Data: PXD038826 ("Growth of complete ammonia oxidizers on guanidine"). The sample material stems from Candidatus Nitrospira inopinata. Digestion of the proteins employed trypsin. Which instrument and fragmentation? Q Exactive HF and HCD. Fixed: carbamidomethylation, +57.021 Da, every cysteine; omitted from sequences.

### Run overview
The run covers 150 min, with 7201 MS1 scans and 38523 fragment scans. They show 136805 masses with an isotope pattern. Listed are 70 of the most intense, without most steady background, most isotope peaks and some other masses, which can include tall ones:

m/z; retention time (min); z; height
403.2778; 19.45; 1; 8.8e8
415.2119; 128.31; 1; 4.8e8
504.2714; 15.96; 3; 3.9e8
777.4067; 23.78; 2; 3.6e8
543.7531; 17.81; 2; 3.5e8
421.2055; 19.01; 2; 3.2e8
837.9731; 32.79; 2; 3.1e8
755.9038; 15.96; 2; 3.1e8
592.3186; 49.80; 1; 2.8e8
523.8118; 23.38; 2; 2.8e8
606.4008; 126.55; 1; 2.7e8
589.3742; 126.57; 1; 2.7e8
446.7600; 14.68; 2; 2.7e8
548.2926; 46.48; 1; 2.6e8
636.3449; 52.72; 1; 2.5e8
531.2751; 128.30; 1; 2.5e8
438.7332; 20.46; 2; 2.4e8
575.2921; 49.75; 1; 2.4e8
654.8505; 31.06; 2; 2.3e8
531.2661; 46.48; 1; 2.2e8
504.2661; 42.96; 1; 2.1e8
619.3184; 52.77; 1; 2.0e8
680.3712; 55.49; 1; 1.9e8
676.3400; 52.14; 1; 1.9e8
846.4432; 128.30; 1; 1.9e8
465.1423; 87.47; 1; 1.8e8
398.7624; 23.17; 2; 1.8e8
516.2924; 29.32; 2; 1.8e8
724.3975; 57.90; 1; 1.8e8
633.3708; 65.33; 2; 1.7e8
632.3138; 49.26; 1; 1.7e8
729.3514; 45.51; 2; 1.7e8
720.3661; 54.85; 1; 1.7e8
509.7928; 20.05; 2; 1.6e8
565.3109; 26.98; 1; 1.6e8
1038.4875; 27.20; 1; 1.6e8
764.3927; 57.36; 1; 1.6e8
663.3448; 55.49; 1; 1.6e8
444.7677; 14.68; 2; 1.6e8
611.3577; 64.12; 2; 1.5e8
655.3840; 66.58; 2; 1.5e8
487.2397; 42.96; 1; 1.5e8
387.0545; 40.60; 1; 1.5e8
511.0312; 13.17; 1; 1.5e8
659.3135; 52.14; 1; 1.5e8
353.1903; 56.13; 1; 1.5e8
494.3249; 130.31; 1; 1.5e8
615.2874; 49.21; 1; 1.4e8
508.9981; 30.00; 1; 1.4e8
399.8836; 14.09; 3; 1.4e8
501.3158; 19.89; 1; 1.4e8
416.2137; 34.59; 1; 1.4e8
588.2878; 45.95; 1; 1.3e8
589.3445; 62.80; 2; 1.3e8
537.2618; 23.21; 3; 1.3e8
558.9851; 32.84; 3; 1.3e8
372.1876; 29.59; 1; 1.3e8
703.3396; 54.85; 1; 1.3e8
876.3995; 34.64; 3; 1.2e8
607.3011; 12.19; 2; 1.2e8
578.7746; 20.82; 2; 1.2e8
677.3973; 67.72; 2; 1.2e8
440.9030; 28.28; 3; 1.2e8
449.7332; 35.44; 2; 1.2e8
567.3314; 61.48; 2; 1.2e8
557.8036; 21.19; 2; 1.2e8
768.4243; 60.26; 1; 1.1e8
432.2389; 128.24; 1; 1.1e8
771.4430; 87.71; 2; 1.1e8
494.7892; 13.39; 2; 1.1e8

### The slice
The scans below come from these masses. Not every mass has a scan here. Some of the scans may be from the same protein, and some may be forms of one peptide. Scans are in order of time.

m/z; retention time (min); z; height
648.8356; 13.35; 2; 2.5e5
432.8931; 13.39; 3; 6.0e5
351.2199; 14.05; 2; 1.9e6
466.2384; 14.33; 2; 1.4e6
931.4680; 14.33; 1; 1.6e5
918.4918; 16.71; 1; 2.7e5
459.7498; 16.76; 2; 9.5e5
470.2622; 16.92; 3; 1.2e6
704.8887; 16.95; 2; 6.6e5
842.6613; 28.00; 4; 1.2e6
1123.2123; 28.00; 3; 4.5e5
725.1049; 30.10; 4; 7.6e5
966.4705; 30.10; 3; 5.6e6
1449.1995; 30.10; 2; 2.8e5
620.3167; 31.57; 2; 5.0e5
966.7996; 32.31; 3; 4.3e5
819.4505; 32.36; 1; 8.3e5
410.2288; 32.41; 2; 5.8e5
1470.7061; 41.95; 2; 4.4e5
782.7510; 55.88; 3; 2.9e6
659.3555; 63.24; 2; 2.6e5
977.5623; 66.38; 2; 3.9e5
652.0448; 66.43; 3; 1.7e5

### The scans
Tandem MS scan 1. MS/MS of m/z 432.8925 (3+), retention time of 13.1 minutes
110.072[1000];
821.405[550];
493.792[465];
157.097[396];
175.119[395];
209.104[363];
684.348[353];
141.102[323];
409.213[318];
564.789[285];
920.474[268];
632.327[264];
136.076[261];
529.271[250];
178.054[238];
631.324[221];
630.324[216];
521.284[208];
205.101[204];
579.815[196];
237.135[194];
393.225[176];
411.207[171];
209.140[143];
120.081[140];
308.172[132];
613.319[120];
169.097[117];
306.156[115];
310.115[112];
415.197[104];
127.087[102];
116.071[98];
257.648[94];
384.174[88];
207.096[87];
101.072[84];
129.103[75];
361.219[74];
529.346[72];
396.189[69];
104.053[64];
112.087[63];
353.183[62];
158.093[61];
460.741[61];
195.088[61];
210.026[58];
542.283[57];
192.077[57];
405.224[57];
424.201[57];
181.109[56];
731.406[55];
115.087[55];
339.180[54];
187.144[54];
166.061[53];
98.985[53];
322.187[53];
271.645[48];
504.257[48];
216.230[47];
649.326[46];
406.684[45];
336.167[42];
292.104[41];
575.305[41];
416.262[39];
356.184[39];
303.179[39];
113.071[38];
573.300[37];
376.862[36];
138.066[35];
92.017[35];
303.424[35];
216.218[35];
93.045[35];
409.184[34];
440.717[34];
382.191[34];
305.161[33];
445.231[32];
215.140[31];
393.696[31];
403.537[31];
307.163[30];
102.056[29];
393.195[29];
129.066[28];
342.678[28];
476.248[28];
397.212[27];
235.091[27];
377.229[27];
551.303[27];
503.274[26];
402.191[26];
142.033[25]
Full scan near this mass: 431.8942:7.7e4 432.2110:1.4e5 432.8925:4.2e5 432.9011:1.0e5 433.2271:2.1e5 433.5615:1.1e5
Proposed sequence: APAHVHYQAFR [secure, 99%]
Fragment assignments:
175.119,y1
322.187,y2
393.225,y3
521.284,y4
684.348,y5
342.678,y5(2+)
821.405,y6
411.207,y6(2+)
920.474,y7
460.741,y7(2+)
529.271,y8(2+)
353.183,y8(3+)
564.789,y9(2+)
376.862,y9(3+)
409.213,y10(3+)
169.097,b2
613.319,b6
307.163,b6(2+)
158.093,y1-17
305.161,y2-17
503.274,y4-18
504.257,y4-17
141.102,a2
181.109,AH-28 internal
209.104,AH internal
209.140,HV-28 internal
237.135,HV internal
306.156,PAH internal
308.172,AHV internal
405.224,PAHV internal
445.231,AHVH internal
542.283,PAHVH internal
101.072,Imm-Q
110.072,Imm-H
112.087,Imm-R-17
120.081,Imm-F
136.076,Imm-Y

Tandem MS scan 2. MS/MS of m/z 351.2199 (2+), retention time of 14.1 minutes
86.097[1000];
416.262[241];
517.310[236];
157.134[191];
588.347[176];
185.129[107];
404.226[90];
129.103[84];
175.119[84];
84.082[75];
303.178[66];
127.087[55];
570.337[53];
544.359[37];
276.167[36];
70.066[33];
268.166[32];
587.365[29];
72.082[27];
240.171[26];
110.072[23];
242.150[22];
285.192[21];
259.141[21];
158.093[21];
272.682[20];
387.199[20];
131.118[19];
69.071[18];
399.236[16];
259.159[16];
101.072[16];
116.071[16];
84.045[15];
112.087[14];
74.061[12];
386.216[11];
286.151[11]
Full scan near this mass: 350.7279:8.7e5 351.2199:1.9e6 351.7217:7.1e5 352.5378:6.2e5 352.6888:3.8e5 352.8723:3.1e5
Proposed sequence: LAIATGR [favoured, 70%]
Fragment assignments:
175.119,y1
404.226,y4
517.310,y5
259.159,y5(2+)
588.347,y6
185.129,b2
158.093,y1-17
386.216,y4-18
387.199,y4-17
570.337,y6-18
157.134,a2
74.061,Imm-T
86.097,Imm-L/I
112.087,Imm-R-17

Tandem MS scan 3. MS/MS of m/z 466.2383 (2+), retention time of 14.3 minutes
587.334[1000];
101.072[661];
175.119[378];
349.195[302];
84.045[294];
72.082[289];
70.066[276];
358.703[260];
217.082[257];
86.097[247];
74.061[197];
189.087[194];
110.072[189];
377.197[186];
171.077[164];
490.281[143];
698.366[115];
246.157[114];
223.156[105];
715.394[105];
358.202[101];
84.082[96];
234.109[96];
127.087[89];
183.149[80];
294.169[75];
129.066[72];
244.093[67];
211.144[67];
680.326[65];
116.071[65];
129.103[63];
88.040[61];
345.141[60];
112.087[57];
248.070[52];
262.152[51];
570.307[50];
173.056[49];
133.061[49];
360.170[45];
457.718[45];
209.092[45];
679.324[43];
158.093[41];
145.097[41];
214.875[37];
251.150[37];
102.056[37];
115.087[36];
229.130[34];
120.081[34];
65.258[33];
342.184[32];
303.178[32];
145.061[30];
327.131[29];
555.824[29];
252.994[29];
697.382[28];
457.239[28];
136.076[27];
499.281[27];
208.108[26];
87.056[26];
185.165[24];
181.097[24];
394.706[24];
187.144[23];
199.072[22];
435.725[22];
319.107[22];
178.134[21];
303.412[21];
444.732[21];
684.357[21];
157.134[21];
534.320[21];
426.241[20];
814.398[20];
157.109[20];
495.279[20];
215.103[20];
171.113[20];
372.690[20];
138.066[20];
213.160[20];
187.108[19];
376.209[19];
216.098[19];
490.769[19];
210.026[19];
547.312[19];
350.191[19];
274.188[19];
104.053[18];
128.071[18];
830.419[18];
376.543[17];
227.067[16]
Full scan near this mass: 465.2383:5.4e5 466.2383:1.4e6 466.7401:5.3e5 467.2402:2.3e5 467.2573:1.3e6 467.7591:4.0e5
Proposed sequence: TDQPIMAR [secure, 99%]
Fragment assignments:
175.119,y1
246.157,y2
377.197,y3
490.281,y4
587.334,y5
294.169,y5(2+)
715.394,y6
358.202,y6(2+)
830.419,y7
217.082,b2
345.141,b3
157.109,y1-18
158.093,y1-17
229.130,y2-17
360.170,y3-17
570.307,y5-17
698.366,y6-17
199.072,b2-18
327.131,b3-18
74.061,a1
189.087,a2
183.149,PI-28 internal
211.144,PI internal
216.098,DQ-28 internal
244.093,DQ internal
342.184,PIM internal
70.066,Imm-P
84.045,Imm-Q-17
86.097,Imm-L/I
88.040,Imm-D
101.072,Imm-Q
104.053,Imm-M
112.087,Imm-R-17

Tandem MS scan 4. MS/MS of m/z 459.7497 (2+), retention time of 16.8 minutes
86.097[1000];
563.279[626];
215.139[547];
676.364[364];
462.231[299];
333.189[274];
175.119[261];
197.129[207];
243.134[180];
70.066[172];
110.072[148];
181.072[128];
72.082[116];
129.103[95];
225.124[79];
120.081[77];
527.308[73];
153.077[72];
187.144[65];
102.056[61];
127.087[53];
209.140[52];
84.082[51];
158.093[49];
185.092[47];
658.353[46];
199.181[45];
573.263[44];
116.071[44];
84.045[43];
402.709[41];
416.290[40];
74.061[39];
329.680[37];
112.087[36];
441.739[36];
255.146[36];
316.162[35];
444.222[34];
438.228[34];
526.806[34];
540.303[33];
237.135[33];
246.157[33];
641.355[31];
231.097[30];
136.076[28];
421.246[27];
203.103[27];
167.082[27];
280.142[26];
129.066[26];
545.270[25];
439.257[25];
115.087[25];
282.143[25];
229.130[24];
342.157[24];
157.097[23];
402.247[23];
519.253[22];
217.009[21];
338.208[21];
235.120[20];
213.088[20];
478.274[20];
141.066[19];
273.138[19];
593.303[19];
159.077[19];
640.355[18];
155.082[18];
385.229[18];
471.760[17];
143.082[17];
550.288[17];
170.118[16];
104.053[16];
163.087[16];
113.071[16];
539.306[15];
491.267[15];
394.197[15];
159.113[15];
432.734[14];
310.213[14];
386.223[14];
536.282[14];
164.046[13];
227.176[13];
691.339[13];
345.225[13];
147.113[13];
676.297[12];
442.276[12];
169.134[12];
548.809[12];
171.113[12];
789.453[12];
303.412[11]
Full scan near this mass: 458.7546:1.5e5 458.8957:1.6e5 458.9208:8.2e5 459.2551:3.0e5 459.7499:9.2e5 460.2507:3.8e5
Proposed sequence: ELLTESAR [secure, 99%]
Fragment assignments:
175.119,y1
246.157,y2
333.189,y3
462.231,y4
563.279,y5
282.143,y5(2+)
676.364,y6
789.453,y7
243.134,b2
158.093,y1-17
229.130,y2-17
316.162,y3-17
444.222,y4-18
545.270,y5-18
273.138,y5-18(2+)
658.353,y6-18
329.680,y6-18(2+)
386.223,y7-18(2+)
225.124,b2-18
338.208,b3-18
439.257,b4-18
102.056,a1
215.139,a2
141.066,SA-18 internal
159.077,SA internal
199.181,LL-28 internal
203.103,TE-28 internal
213.088,TE-18 internal
227.176,LL internal
231.097,TE internal
74.061,Imm-T
84.045,Imm-E-18
86.097,Imm-L/I
112.087,Imm-R-17

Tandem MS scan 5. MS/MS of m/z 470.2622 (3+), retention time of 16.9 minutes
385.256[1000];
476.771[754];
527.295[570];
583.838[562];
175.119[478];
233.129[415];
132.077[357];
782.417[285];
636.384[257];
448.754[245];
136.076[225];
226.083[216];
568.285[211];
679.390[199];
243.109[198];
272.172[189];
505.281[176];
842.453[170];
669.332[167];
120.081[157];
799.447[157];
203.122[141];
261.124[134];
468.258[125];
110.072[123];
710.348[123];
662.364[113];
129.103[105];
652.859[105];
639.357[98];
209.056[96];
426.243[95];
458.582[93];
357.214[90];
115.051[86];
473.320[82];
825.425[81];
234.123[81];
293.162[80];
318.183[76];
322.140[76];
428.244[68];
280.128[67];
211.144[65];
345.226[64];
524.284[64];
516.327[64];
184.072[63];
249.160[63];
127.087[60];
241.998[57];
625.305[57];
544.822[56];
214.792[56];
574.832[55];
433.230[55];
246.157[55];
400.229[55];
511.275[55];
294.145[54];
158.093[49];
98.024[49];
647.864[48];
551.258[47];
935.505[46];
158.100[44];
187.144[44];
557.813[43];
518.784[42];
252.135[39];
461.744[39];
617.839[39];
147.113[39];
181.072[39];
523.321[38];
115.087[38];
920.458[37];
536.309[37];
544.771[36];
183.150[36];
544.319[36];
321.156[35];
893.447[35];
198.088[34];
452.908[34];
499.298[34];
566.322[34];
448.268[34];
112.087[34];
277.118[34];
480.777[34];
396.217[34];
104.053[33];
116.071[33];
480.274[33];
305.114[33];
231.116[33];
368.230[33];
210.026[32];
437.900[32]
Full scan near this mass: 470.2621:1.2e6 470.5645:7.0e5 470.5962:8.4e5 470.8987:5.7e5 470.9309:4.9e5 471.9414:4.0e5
Proposed sequence: NQLTPAQRDPLR [secure, 99%]
Fragment assignments:
175.119,y1
385.256,y3
428.244,y7(2+)
476.771,y8(2+)
527.295,y9(2+)
583.838,y10(2+)
647.864,y11(2+)
243.109,b2
158.093,y1-17
368.230,y3-17
639.357,y5-17
935.505,y8-17
468.258,y8-17(2+)
518.784,y9-17(2+)
574.832,y10-18(2+)
226.083,b2-17
568.285,PAQRD internal
112.087,Imm-R-17

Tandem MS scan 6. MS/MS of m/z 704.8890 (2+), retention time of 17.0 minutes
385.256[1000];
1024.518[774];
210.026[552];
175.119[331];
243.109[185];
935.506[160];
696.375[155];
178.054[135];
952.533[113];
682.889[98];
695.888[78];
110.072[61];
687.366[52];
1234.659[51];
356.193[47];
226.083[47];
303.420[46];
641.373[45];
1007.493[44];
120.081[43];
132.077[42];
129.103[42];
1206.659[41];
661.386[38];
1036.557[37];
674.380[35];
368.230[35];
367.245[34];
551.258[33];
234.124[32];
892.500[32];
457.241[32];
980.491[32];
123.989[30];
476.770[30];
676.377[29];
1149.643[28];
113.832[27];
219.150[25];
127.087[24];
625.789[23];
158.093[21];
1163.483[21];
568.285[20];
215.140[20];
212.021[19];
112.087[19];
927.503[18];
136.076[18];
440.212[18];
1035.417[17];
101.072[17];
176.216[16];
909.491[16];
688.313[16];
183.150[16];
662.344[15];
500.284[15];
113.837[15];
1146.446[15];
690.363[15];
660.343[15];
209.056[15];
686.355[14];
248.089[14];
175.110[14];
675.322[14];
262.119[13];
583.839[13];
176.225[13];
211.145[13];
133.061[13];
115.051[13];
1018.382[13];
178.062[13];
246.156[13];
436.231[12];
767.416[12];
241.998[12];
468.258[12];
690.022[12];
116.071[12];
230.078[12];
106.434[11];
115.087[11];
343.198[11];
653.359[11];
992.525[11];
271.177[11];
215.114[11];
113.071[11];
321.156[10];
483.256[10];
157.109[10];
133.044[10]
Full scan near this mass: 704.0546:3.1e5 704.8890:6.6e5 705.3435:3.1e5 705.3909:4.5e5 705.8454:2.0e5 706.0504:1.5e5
Same neutral mass as scan 5, at another charge and at about the same time. The peaks in common include scan 5's b2, y1, y3, y8(2+) and y10(2+).
Proposed sequence: NQLTPAQRDPLR [secure, 99%]
Fragment assignments:
175.119,y1
385.256,y3
500.284,y4
952.533,y8
476.770,y8(2+)
583.839,y10(2+)
243.109,b2
356.193,b3
457.241,b4
909.491,b8
1024.518,b9
1234.659,b11
157.109,y1-18
158.093,y1-17
271.177,y2-17
367.245,y3-18
368.230,y3-17
483.256,y4-17
767.416,y6-17
935.506,y8-17
468.258,y8-17(2+)
1036.557,y9-17
1149.643,y10-17
226.083,b2-17
440.212,b4-17
1007.493,b9-17
215.114,a2
1206.659,a11
695.888,precursor-18(2+)
696.375,precursor-17(2+)
183.150,PL-28 internal
211.145,PL internal
215.140,LT internal
343.198,QLT internal
568.285,PAQRD internal
101.072,Imm-Q
112.087,Imm-R-17

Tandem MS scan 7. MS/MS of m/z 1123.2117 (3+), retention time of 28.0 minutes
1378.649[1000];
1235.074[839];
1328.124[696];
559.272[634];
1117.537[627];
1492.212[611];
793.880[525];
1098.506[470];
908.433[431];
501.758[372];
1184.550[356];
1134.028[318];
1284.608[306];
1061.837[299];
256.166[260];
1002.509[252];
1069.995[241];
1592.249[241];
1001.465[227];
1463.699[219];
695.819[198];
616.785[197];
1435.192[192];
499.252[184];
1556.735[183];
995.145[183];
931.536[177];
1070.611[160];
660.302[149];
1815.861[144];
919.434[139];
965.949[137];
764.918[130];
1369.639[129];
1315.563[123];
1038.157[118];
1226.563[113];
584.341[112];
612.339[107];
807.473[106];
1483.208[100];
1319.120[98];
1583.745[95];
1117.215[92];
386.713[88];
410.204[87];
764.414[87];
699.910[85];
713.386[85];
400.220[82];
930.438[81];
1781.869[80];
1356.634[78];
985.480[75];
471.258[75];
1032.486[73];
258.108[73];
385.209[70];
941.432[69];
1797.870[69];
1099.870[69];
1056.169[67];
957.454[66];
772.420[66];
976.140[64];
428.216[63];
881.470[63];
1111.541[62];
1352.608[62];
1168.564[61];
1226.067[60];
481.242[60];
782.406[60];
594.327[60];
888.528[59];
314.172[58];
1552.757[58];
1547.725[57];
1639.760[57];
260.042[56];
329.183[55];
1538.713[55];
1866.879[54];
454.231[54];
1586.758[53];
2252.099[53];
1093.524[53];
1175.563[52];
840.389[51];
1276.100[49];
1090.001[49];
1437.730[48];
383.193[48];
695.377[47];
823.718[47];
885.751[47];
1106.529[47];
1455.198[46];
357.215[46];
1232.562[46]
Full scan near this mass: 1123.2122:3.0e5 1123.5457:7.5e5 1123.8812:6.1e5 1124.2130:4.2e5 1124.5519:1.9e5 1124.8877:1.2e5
Proposed sequence: ALAEGGLTSVTTAGHADTQPVASN[Deamidated]DTEAGRAQNR [secure, 99%]
Fragment assignments:
772.420,y7
386.713,y7(2+)
1002.509,y9
501.758,y9(2+)
1117.537,y10
559.272,y10(2+)
1232.562,y11
616.785,y11(2+)
660.302,y12(2+)
695.819,y13(2+)
1586.758,y15
793.880,y15(2+)
1815.861,y17
908.433,y17(2+)
965.949,y18(2+)
1001.465,y19(2+)
1069.995,y20(2+)
1098.506,y21(2+)
1134.028,y22(2+)
1184.550,y23(2+)
1235.074,y24(2+)
1284.608,y25(2+)
1328.124,y26(2+)
1378.649,y27(2+)
1435.192,y28(2+)
1463.699,y29(2+)
1492.212,y30(2+)
1556.735,y31(2+)
1038.157,y31(3+)
1592.249,y32(2+)
1061.837,y32(3+)
256.166,b3
385.209,b4
499.252,b6
612.339,b7
713.386,b8
1437.730,b16
1552.757,b17
1781.869,b19
314.172,y5-17(2+)
985.480,y9-17
1090.001,y21-17(2+)
1226.067,y24-18(2+)
1226.563,y24-17(2+)
1276.100,y25-17(2+)
1319.120,y26-18(2+)
1369.639,y27-18(2+)
1455.198,y29-17(2+)
1483.208,y30-18(2+)
1547.725,y31-18(2+)
1583.745,y32-17(2+)
481.242,b6-18
594.327,b7-18
695.377,b8-18
782.406,b9-18
881.470,b10-18
357.215,a4
471.258,a6
584.341,a7
1117.215,precursor-18(3+)
258.108,AEG internal
329.183,GGLT internal

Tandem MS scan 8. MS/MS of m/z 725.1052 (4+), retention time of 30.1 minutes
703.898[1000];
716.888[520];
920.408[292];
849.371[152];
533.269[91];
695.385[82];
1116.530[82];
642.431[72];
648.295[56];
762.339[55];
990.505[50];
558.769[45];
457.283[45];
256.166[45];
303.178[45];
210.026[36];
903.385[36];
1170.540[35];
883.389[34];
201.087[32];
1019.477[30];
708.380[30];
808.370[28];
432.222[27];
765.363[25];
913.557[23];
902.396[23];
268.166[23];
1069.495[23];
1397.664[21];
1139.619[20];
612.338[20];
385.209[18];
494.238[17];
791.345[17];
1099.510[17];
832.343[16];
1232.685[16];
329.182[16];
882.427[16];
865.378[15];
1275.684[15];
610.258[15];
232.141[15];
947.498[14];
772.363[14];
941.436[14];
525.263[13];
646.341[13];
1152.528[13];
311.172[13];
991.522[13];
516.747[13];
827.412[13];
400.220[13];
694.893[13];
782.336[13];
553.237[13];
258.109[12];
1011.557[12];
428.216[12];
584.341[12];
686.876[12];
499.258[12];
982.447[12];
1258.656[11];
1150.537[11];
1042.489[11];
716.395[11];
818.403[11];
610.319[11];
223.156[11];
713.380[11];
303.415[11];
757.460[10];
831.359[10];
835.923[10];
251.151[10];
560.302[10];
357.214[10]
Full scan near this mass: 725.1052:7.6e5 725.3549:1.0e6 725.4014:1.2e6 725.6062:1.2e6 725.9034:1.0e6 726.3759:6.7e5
Against scan 7, the neutral mass is about 470.22 Da lighter. Shared peaks include scan 7's b3, b4, b7 and b8. Shifted by that mass, divided by the ion's charge: that scan's y11 to 762.339 (y7 here), y15 to 1116.530 (y11 here), y15(2+) to 558.769 (y11(2+) here).
Proposed sequence: ALAEGGLTSVTTAGHADTQPVASNDTEAGR [secure, 99%]
Fragment assignments:
232.141,y2
303.178,y3
432.222,y4
533.269,y5
648.295,y6
762.339,y7
849.371,y8
920.408,y9
1019.477,y10
1116.530,y11
558.769,y11(2+)
256.166,b3
385.209,b4
612.338,b7
713.380,b8
827.412,b18(2+)
831.359,y8-18
832.343,y8-17
902.396,y9-18
903.385,y9-17
1099.510,y11-17
818.403,b18-18(2+)
882.427,b19-18(2+)
357.214,a4
584.341,a7
258.109,AEG internal
268.166,PVA internal
329.182,GGLT internal

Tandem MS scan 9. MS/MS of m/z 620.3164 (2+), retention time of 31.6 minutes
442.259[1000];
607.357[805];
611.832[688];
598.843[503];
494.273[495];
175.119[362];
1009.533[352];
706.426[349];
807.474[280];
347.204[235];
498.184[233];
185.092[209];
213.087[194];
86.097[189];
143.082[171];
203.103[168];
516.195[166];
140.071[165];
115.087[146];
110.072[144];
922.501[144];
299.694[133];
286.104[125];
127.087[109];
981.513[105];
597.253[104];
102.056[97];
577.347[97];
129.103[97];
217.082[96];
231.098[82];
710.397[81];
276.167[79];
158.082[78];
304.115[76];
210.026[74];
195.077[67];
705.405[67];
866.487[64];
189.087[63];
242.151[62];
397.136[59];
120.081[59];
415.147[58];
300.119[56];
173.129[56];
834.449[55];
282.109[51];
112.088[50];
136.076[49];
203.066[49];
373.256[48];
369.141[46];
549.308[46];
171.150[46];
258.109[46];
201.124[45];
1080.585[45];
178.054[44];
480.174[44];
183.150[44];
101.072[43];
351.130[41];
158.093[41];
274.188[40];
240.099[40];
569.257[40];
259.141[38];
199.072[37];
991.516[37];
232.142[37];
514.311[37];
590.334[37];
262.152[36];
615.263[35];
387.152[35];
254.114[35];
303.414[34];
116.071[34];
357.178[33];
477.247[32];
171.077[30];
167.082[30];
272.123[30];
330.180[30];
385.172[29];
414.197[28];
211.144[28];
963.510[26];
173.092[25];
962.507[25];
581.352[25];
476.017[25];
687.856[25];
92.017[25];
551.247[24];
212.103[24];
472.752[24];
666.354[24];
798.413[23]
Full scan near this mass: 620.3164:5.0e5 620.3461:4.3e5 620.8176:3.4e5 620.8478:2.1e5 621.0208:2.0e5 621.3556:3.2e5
Proposed sequence: ETSDTVLFATR [secure, 99%]
Fragment assignments:
175.119,y1
276.167,y2
347.204,y3
494.273,y4
607.357,y5
706.426,y6
807.474,y7
922.501,y8
1009.533,y9
231.098,b2
158.093,y1-17
259.141,y2-17
330.180,y3-17
477.247,y4-17
590.334,y5-17
991.516,y9-18
213.087,b2-18
300.119,b3-18
415.147,b4-18
516.195,b5-18
615.263,b6-18
102.056,a1
203.103,a2
171.077,TS-18 internal
173.092,AT internal
173.129,TV-28 internal
189.087,TS internal
199.072,DT-18 internal
201.124,TV internal
203.066,SD internal
217.082,DT internal
286.104,TSD-18 internal
304.115,TSD internal
86.097,Imm-L/I
112.088,Imm-R-17
120.081,Imm-F

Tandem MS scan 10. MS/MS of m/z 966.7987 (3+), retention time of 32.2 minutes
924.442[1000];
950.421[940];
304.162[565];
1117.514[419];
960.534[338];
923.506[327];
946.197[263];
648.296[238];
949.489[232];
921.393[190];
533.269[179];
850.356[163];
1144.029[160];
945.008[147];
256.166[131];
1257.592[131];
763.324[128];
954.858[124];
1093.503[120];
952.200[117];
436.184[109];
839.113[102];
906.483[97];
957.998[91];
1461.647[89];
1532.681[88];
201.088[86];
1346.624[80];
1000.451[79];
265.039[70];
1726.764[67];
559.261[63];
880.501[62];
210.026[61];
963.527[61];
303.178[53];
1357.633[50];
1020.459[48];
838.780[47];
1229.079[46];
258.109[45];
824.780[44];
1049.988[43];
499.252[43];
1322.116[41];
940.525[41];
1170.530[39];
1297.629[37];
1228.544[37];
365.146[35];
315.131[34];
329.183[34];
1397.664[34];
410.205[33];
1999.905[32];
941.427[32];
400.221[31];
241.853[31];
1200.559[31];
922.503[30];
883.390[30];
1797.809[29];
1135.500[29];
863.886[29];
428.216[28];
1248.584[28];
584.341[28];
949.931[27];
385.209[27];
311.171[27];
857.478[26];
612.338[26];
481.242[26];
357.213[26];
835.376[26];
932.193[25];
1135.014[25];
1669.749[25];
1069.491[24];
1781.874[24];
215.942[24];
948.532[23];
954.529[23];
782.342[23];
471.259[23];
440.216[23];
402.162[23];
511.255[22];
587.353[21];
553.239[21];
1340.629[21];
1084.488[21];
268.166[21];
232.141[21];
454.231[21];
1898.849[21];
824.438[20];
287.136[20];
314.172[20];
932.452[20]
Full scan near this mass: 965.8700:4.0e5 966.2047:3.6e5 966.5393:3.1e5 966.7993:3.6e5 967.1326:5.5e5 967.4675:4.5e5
Compared with scan 8, the neutral mass is about 0.98 Da heavier. Shared peaks include scan 8's b3, b4, b7, y2, y3, y5 and y6. Moved by the same mass: scan 8's y7 to 763.324, y8 to 850.356, y9 to 921.393, y10 to 1020.459, y11 to 1117.514.
Proposed sequence: ALAEGGLTSVTTAGHADTQPVASN[Deamidated]DTEAGR [secure, 99%]
Fragment assignments:
232.141,y2
303.178,y3
533.269,y5
648.296,y6
763.324,y7
850.356,y8
921.393,y9
1020.459,y10
1117.514,y11
559.261,y11(2+)
1346.624,y13
1461.647,y14
1532.681,y15
1669.749,y16
835.376,y16(2+)
1726.764,y17
863.886,y17(2+)
1797.809,y18
1898.849,y19
949.931,y19(2+)
1999.905,y20
1000.451,y20(2+)
1049.988,y21(2+)
1093.503,y22(2+)
1144.029,y23(2+)
1229.079,y25(2+)
1257.592,y26(2+)
1322.116,y27(2+)
1357.633,y28(2+)
256.166,b3
385.209,b4
499.252,b6
612.338,b7
1781.874,b19
1228.544,y12-17
1135.014,y23-18(2+)
1248.584,y26-18(2+)
481.242,b6-18
357.213,a4
471.259,a6
584.341,a7
258.109,AEG internal
268.166,PVA internal
314.172,LAE internal
315.131,AEGG internal
329.183,GGLT internal

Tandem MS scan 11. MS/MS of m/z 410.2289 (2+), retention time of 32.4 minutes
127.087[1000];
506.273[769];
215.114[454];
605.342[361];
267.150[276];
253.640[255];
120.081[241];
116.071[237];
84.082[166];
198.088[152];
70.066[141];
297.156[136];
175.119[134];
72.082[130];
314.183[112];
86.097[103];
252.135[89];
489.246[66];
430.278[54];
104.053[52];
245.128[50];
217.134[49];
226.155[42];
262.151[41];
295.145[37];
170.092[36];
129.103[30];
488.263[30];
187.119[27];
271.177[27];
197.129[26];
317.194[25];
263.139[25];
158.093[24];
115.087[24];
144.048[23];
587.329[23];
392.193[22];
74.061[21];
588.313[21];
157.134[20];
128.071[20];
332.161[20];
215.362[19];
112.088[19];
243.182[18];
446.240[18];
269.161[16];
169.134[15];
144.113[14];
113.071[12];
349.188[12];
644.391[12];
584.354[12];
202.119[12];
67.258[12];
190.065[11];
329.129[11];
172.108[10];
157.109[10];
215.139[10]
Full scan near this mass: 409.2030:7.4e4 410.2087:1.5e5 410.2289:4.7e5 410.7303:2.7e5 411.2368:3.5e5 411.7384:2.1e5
Proposed sequence: K[Carbamyl]PTFAGR [probable, 85%]; or [Carbamyl]-KPTFAGR [outside chance, 5%]
These differ only in where the modification sits.
Fragment assignments under the best match:
175.119,y1
269.161,b2
588.313,b5
157.109,y1-18
158.093,y1-17
215.114,y2-17
267.150,y5-18(2+)
252.135,b2-17
144.113,a1
70.066,Imm-P
74.061,Imm-T
112.088,Imm-R-17
120.081,Imm-F

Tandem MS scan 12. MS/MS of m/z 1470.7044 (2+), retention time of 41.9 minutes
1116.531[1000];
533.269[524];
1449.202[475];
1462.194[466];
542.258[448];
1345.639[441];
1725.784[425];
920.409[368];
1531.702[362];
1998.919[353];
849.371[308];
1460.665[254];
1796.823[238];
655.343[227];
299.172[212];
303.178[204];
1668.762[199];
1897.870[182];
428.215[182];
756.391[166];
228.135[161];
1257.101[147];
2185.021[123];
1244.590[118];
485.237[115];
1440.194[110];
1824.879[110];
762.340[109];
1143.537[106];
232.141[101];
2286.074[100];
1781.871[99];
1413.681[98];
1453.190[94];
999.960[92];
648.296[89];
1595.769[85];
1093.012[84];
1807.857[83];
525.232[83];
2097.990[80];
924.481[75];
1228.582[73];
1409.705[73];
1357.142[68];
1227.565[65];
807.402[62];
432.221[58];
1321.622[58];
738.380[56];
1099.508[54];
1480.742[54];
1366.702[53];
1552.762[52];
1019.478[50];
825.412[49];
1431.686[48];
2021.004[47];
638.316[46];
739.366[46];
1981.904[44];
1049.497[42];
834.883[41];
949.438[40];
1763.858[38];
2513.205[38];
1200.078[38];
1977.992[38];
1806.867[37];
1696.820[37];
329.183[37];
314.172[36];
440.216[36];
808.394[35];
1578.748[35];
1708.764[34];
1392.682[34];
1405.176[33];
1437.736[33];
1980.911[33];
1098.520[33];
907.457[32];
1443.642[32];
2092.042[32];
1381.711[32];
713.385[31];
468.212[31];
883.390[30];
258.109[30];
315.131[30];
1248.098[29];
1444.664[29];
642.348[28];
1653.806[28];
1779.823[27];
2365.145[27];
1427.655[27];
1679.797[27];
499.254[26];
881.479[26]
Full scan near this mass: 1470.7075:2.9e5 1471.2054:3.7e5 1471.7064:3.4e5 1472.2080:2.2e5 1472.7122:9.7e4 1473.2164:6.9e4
Relative to scan 8, the neutral mass is about 43.00 Da heavier. Recurring here: that scan's y4, y5, y6, y7, y8, y9, y10 and y11. Shifted by that mass: that scan's b3 to 299.172, b4 to 428.215, b7 to 655.343, b8 to 756.391.
Proposed sequence: [Carbamyl]-ALAEGGLTSVTTAGHADTQPVASNDTEAGR [uncertain, 50%]
Fragment assignments:
232.141,y2
303.178,y3
432.221,y4
533.269,y5
648.296,y6
762.340,y7
849.371,y8
920.409,y9
1019.478,y10
1116.531,y11
1244.590,y12
1345.639,y13
1460.665,y14
1531.702,y15
1668.762,y16
834.883,y16(2+)
1725.784,y17
1796.823,y18
1897.870,y19
949.438,y19(2+)
1998.919,y20
999.960,y20(2+)
2097.990,y21
1049.497,y21(2+)
2185.021,y22
1093.012,y22(2+)
2286.074,y23
1143.537,y23(2+)
1200.078,y24(2+)
1228.582,y25(2+)
2513.205,y26
1257.101,y26(2+)
1321.622,y27(2+)
1357.142,y28(2+)
1413.681,y29(2+)
228.135,b2
299.172,b3
428.215,b4
485.237,b5
542.258,b6
655.343,b7
756.391,b8
1409.705,b15
1480.742,b16
1595.769,b17
1696.820,b18
1824.879,b19
2021.004,b21
2092.042,b22
1098.520,y11-18
1099.508,y11-17
1227.565,y12-17
1443.642,y14-17
1708.764,y17-17
1980.911,y20-18
1981.904,y20-17
1248.098,y26-18(2+)
1405.176,y29-17(2+)
738.380,b8-18
825.412,b9-18
924.481,b10-18
1806.867,b19-18
1807.857,b19-17
1381.711,a15
1462.194,precursor-17(2+)
258.109,AEG internal
314.172,LAE internal
315.131,AEGG internal
329.183,GGLT internal

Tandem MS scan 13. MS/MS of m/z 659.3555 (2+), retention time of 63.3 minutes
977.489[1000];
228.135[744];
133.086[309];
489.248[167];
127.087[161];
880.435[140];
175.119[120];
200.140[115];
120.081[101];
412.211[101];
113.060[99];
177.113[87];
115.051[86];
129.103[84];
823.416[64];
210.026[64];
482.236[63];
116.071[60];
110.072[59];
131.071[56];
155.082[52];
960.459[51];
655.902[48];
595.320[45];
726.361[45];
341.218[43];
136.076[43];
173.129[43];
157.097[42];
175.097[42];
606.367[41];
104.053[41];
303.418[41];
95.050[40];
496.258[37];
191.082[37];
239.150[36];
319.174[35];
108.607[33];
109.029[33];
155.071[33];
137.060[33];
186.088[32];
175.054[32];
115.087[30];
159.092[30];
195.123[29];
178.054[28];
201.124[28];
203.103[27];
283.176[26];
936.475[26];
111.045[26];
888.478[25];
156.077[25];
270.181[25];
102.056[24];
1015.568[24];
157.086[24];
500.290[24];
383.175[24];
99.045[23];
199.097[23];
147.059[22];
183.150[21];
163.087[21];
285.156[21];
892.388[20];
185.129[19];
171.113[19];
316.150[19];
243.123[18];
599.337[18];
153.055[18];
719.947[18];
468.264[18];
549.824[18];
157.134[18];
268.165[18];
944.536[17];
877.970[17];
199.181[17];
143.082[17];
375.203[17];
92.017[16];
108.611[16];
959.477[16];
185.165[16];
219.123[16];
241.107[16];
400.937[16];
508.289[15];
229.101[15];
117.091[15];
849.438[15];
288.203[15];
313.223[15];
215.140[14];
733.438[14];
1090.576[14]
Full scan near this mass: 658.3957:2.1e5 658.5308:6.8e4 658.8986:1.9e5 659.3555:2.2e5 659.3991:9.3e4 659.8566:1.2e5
Proposed sequence: [Carbamyl]-ALLPGPMLYGSR [probable, 85%]
Fragment assignments:
175.119,y1
319.174,y3
482.236,y4
595.320,y5
726.361,y6
823.416,y7
412.211,y7(2+)
880.435,y8
977.489,y9
489.248,y9(2+)
1090.576,y10
115.051,b1
228.135,b2
341.218,b3
959.477,y9-18
960.459,y9-17
200.140,a2
313.223,a3
127.087,PG-28 internal
155.082,PG internal
229.101,PM internal
268.165,LPG internal
383.175,PGPM internal
496.258,PGPML internal
104.053,Imm-M
136.076,Imm-Y

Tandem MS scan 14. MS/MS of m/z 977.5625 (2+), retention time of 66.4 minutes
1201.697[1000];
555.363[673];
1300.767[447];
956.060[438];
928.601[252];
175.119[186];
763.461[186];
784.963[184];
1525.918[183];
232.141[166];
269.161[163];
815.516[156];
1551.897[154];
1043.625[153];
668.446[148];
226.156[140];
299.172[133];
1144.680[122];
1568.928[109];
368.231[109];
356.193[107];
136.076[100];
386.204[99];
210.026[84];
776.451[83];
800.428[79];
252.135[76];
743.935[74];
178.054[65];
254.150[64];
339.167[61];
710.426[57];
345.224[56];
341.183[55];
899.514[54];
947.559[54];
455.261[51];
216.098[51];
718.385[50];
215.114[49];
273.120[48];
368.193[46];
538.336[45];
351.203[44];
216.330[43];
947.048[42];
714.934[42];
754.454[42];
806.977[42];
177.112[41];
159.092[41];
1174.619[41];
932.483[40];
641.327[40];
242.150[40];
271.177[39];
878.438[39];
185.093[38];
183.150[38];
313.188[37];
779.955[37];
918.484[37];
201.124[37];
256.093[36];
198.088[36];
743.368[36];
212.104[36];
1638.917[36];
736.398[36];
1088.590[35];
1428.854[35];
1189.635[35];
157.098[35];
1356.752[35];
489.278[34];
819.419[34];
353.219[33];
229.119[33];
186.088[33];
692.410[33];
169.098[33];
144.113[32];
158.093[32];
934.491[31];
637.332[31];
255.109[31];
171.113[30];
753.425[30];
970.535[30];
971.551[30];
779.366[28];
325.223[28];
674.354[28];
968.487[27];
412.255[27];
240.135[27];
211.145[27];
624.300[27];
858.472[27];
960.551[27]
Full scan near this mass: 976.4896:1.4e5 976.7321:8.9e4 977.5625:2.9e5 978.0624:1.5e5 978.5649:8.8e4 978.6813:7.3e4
Proposed sequence: LGQSPK[Carbamyl]VGTDLFLPLLGR [probable, 90%]
Fragment assignments:
175.119,y1
232.141,y2
345.224,y3
555.363,y5
668.446,y6
815.516,y7
928.601,y8
1043.625,y9
1144.680,y10
1201.697,y11
1300.767,y12
1568.928,y14
784.963,y14(2+)
171.113,b2
299.172,b3
386.204,b4
753.425,b7
158.093,y1-17
215.114,y2-17
538.336,y5-17
1551.897,y14-17
776.451,y14-17(2+)
1638.917,y15-17
368.193,b4-18
637.332,b6-17
736.398,b7-17
271.177,a3
157.098,VG internal
183.150,LP-28 internal
185.093,SP internal
186.088,GQ internal
198.088,QS-18 internal
201.124,DL-28 internal
211.145,LP internal
216.098,QS internal
229.119,DL internal
255.109,GQS-18 internal
269.161,PK[Carbamyl] internal
273.120,GQS internal
356.193,SPK[Carbamyl] internal
368.231,PK[Carbamyl]V internal
455.261,SPK[Carbamyl]V internal
641.327,PK[Carbamyl]VGTD internal

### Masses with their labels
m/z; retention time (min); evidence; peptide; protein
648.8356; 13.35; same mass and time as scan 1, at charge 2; APAHVHYQAFR; DUF3422 domain-containing protein (A0A0S4KV19)
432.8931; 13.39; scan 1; APAHVHYQAFR; DUF3422 domain-containing protein (A0A0S4KV19)
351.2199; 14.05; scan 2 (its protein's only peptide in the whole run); LAIATGR (uncertain); histidine kinase (A0A0S4KPZ4), if the peptide is right (rests on one peptide)
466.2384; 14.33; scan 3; TDQPIMAR; AmmeMemoRadiSam system protein B (A0A0S4KZ04)
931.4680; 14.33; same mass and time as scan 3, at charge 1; TDQPIMAR; AmmeMemoRadiSam system protein B (A0A0S4KZ04)
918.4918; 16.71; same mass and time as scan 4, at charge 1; ELLTESAR; Uncharacterized protein (A0A0S4KSW9)
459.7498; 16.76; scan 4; ELLTESAR; Uncharacterized protein (A0A0S4KSW9)
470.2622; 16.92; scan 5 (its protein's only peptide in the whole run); NQLTPAQRDPLR; Surface antigen protein (A0A0S4KW06) (rests on one peptide)
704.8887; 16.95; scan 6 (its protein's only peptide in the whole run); NQLTPAQRDPLR; Surface antigen protein (A0A0S4KW06) (rests on one peptide)
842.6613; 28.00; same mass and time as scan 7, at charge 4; ALAEGGLTSVTTAGHADTQPVASN[Deamidated]DTEAGRAQNR; Putative Outer membrane protein, OmpA/MotB family (A0A0S4L0I5)
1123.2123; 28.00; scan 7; ALAEGGLTSVTTAGHADTQPVASN[Deamidated]DTEAGRAQNR; Putative Outer membrane protein, OmpA/MotB family (A0A0S4L0I5)
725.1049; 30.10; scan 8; ALAEGGLTSVTTAGHADTQPVASNDTEAGR; Putative Outer membrane protein, OmpA/MotB family (A0A0S4L0I5)
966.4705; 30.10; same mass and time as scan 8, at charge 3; ALAEGGLTSVTTAGHADTQPVASNDTEAGR; Putative Outer membrane protein, OmpA/MotB family (A0A0S4L0I5)
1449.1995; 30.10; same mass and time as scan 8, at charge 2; ALAEGGLTSVTTAGHADTQPVASNDTEAGR; Putative Outer membrane protein, OmpA/MotB family (A0A0S4L0I5)
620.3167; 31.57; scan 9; ETSDTVLFATR; Uncharacterized protein (A0A0S4KSW9)
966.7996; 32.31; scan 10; ALAEGGLTSVTTAGHADTQPVASN[Deamidated]DTEAGR; Putative Outer membrane protein, OmpA/MotB family (A0A0S4L0I5)
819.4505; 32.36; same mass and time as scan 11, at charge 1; K[Carbamyl]PTFAGR (site uncertain); AmmeMemoRadiSam system protein B (A0A0S4KZ04)
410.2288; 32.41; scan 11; K[Carbamyl]PTFAGR (site uncertain); AmmeMemoRadiSam system protein B (A0A0S4KZ04)
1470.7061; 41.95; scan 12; [Carbamyl]-ALAEGGLTSVTTAGHADTQPVASNDTEAGR (uncertain); Putative Outer membrane protein, OmpA/MotB family (A0A0S4L0I5), if the peptide is right
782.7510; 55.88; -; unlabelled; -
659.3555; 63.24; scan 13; [Carbamyl]-ALLPGPMLYGSR; DUF3422 domain-containing protein (A0A0S4KV19)
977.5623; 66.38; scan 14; LGQSPK[Carbamyl]VGTDLFLPLLGR; Uncharacterized protein (A0A0S4KSW9)
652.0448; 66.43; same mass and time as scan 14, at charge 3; LGQSPK[Carbamyl]VGTDLFLPLLGR; Uncharacterized protein (A0A0S4KSW9)

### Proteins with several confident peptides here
- Scans 1 and 13: 2 peptides of DUF3422 domain-containing protein (NITINOP_3269, A0A0S4KV19, Candidatus Nitrospira). These scans cover residues 32-42 and 157-168 of its 476 residues.
- Scans 3 and 11: 2 peptides of AmmeMemoRadiSam system protein B (NITINOP_2842, A0A0S4KZ04, Candidatus Nitrospira). These scans cover residues 132-138 and 236-243 of its 426 residues.
- Scans 4, 9 and 14: 3 peptides of Uncharacterized protein (NITINOP_0518, A0A0S4KSW9, Candidatus Nitrospira). These scans cover residues 102-112, 196-203 and 208-225 of its 250 residues.
- Scans 7, 8 and 10: 2 peptides of Putative Outer membrane protein, OmpA/MotB family (NITINOP_3176, A0A0S4L0I5, Candidatus Nitrospira). These scans cover residues 264-297 of its 304 residues. Scan 12 may belong here too.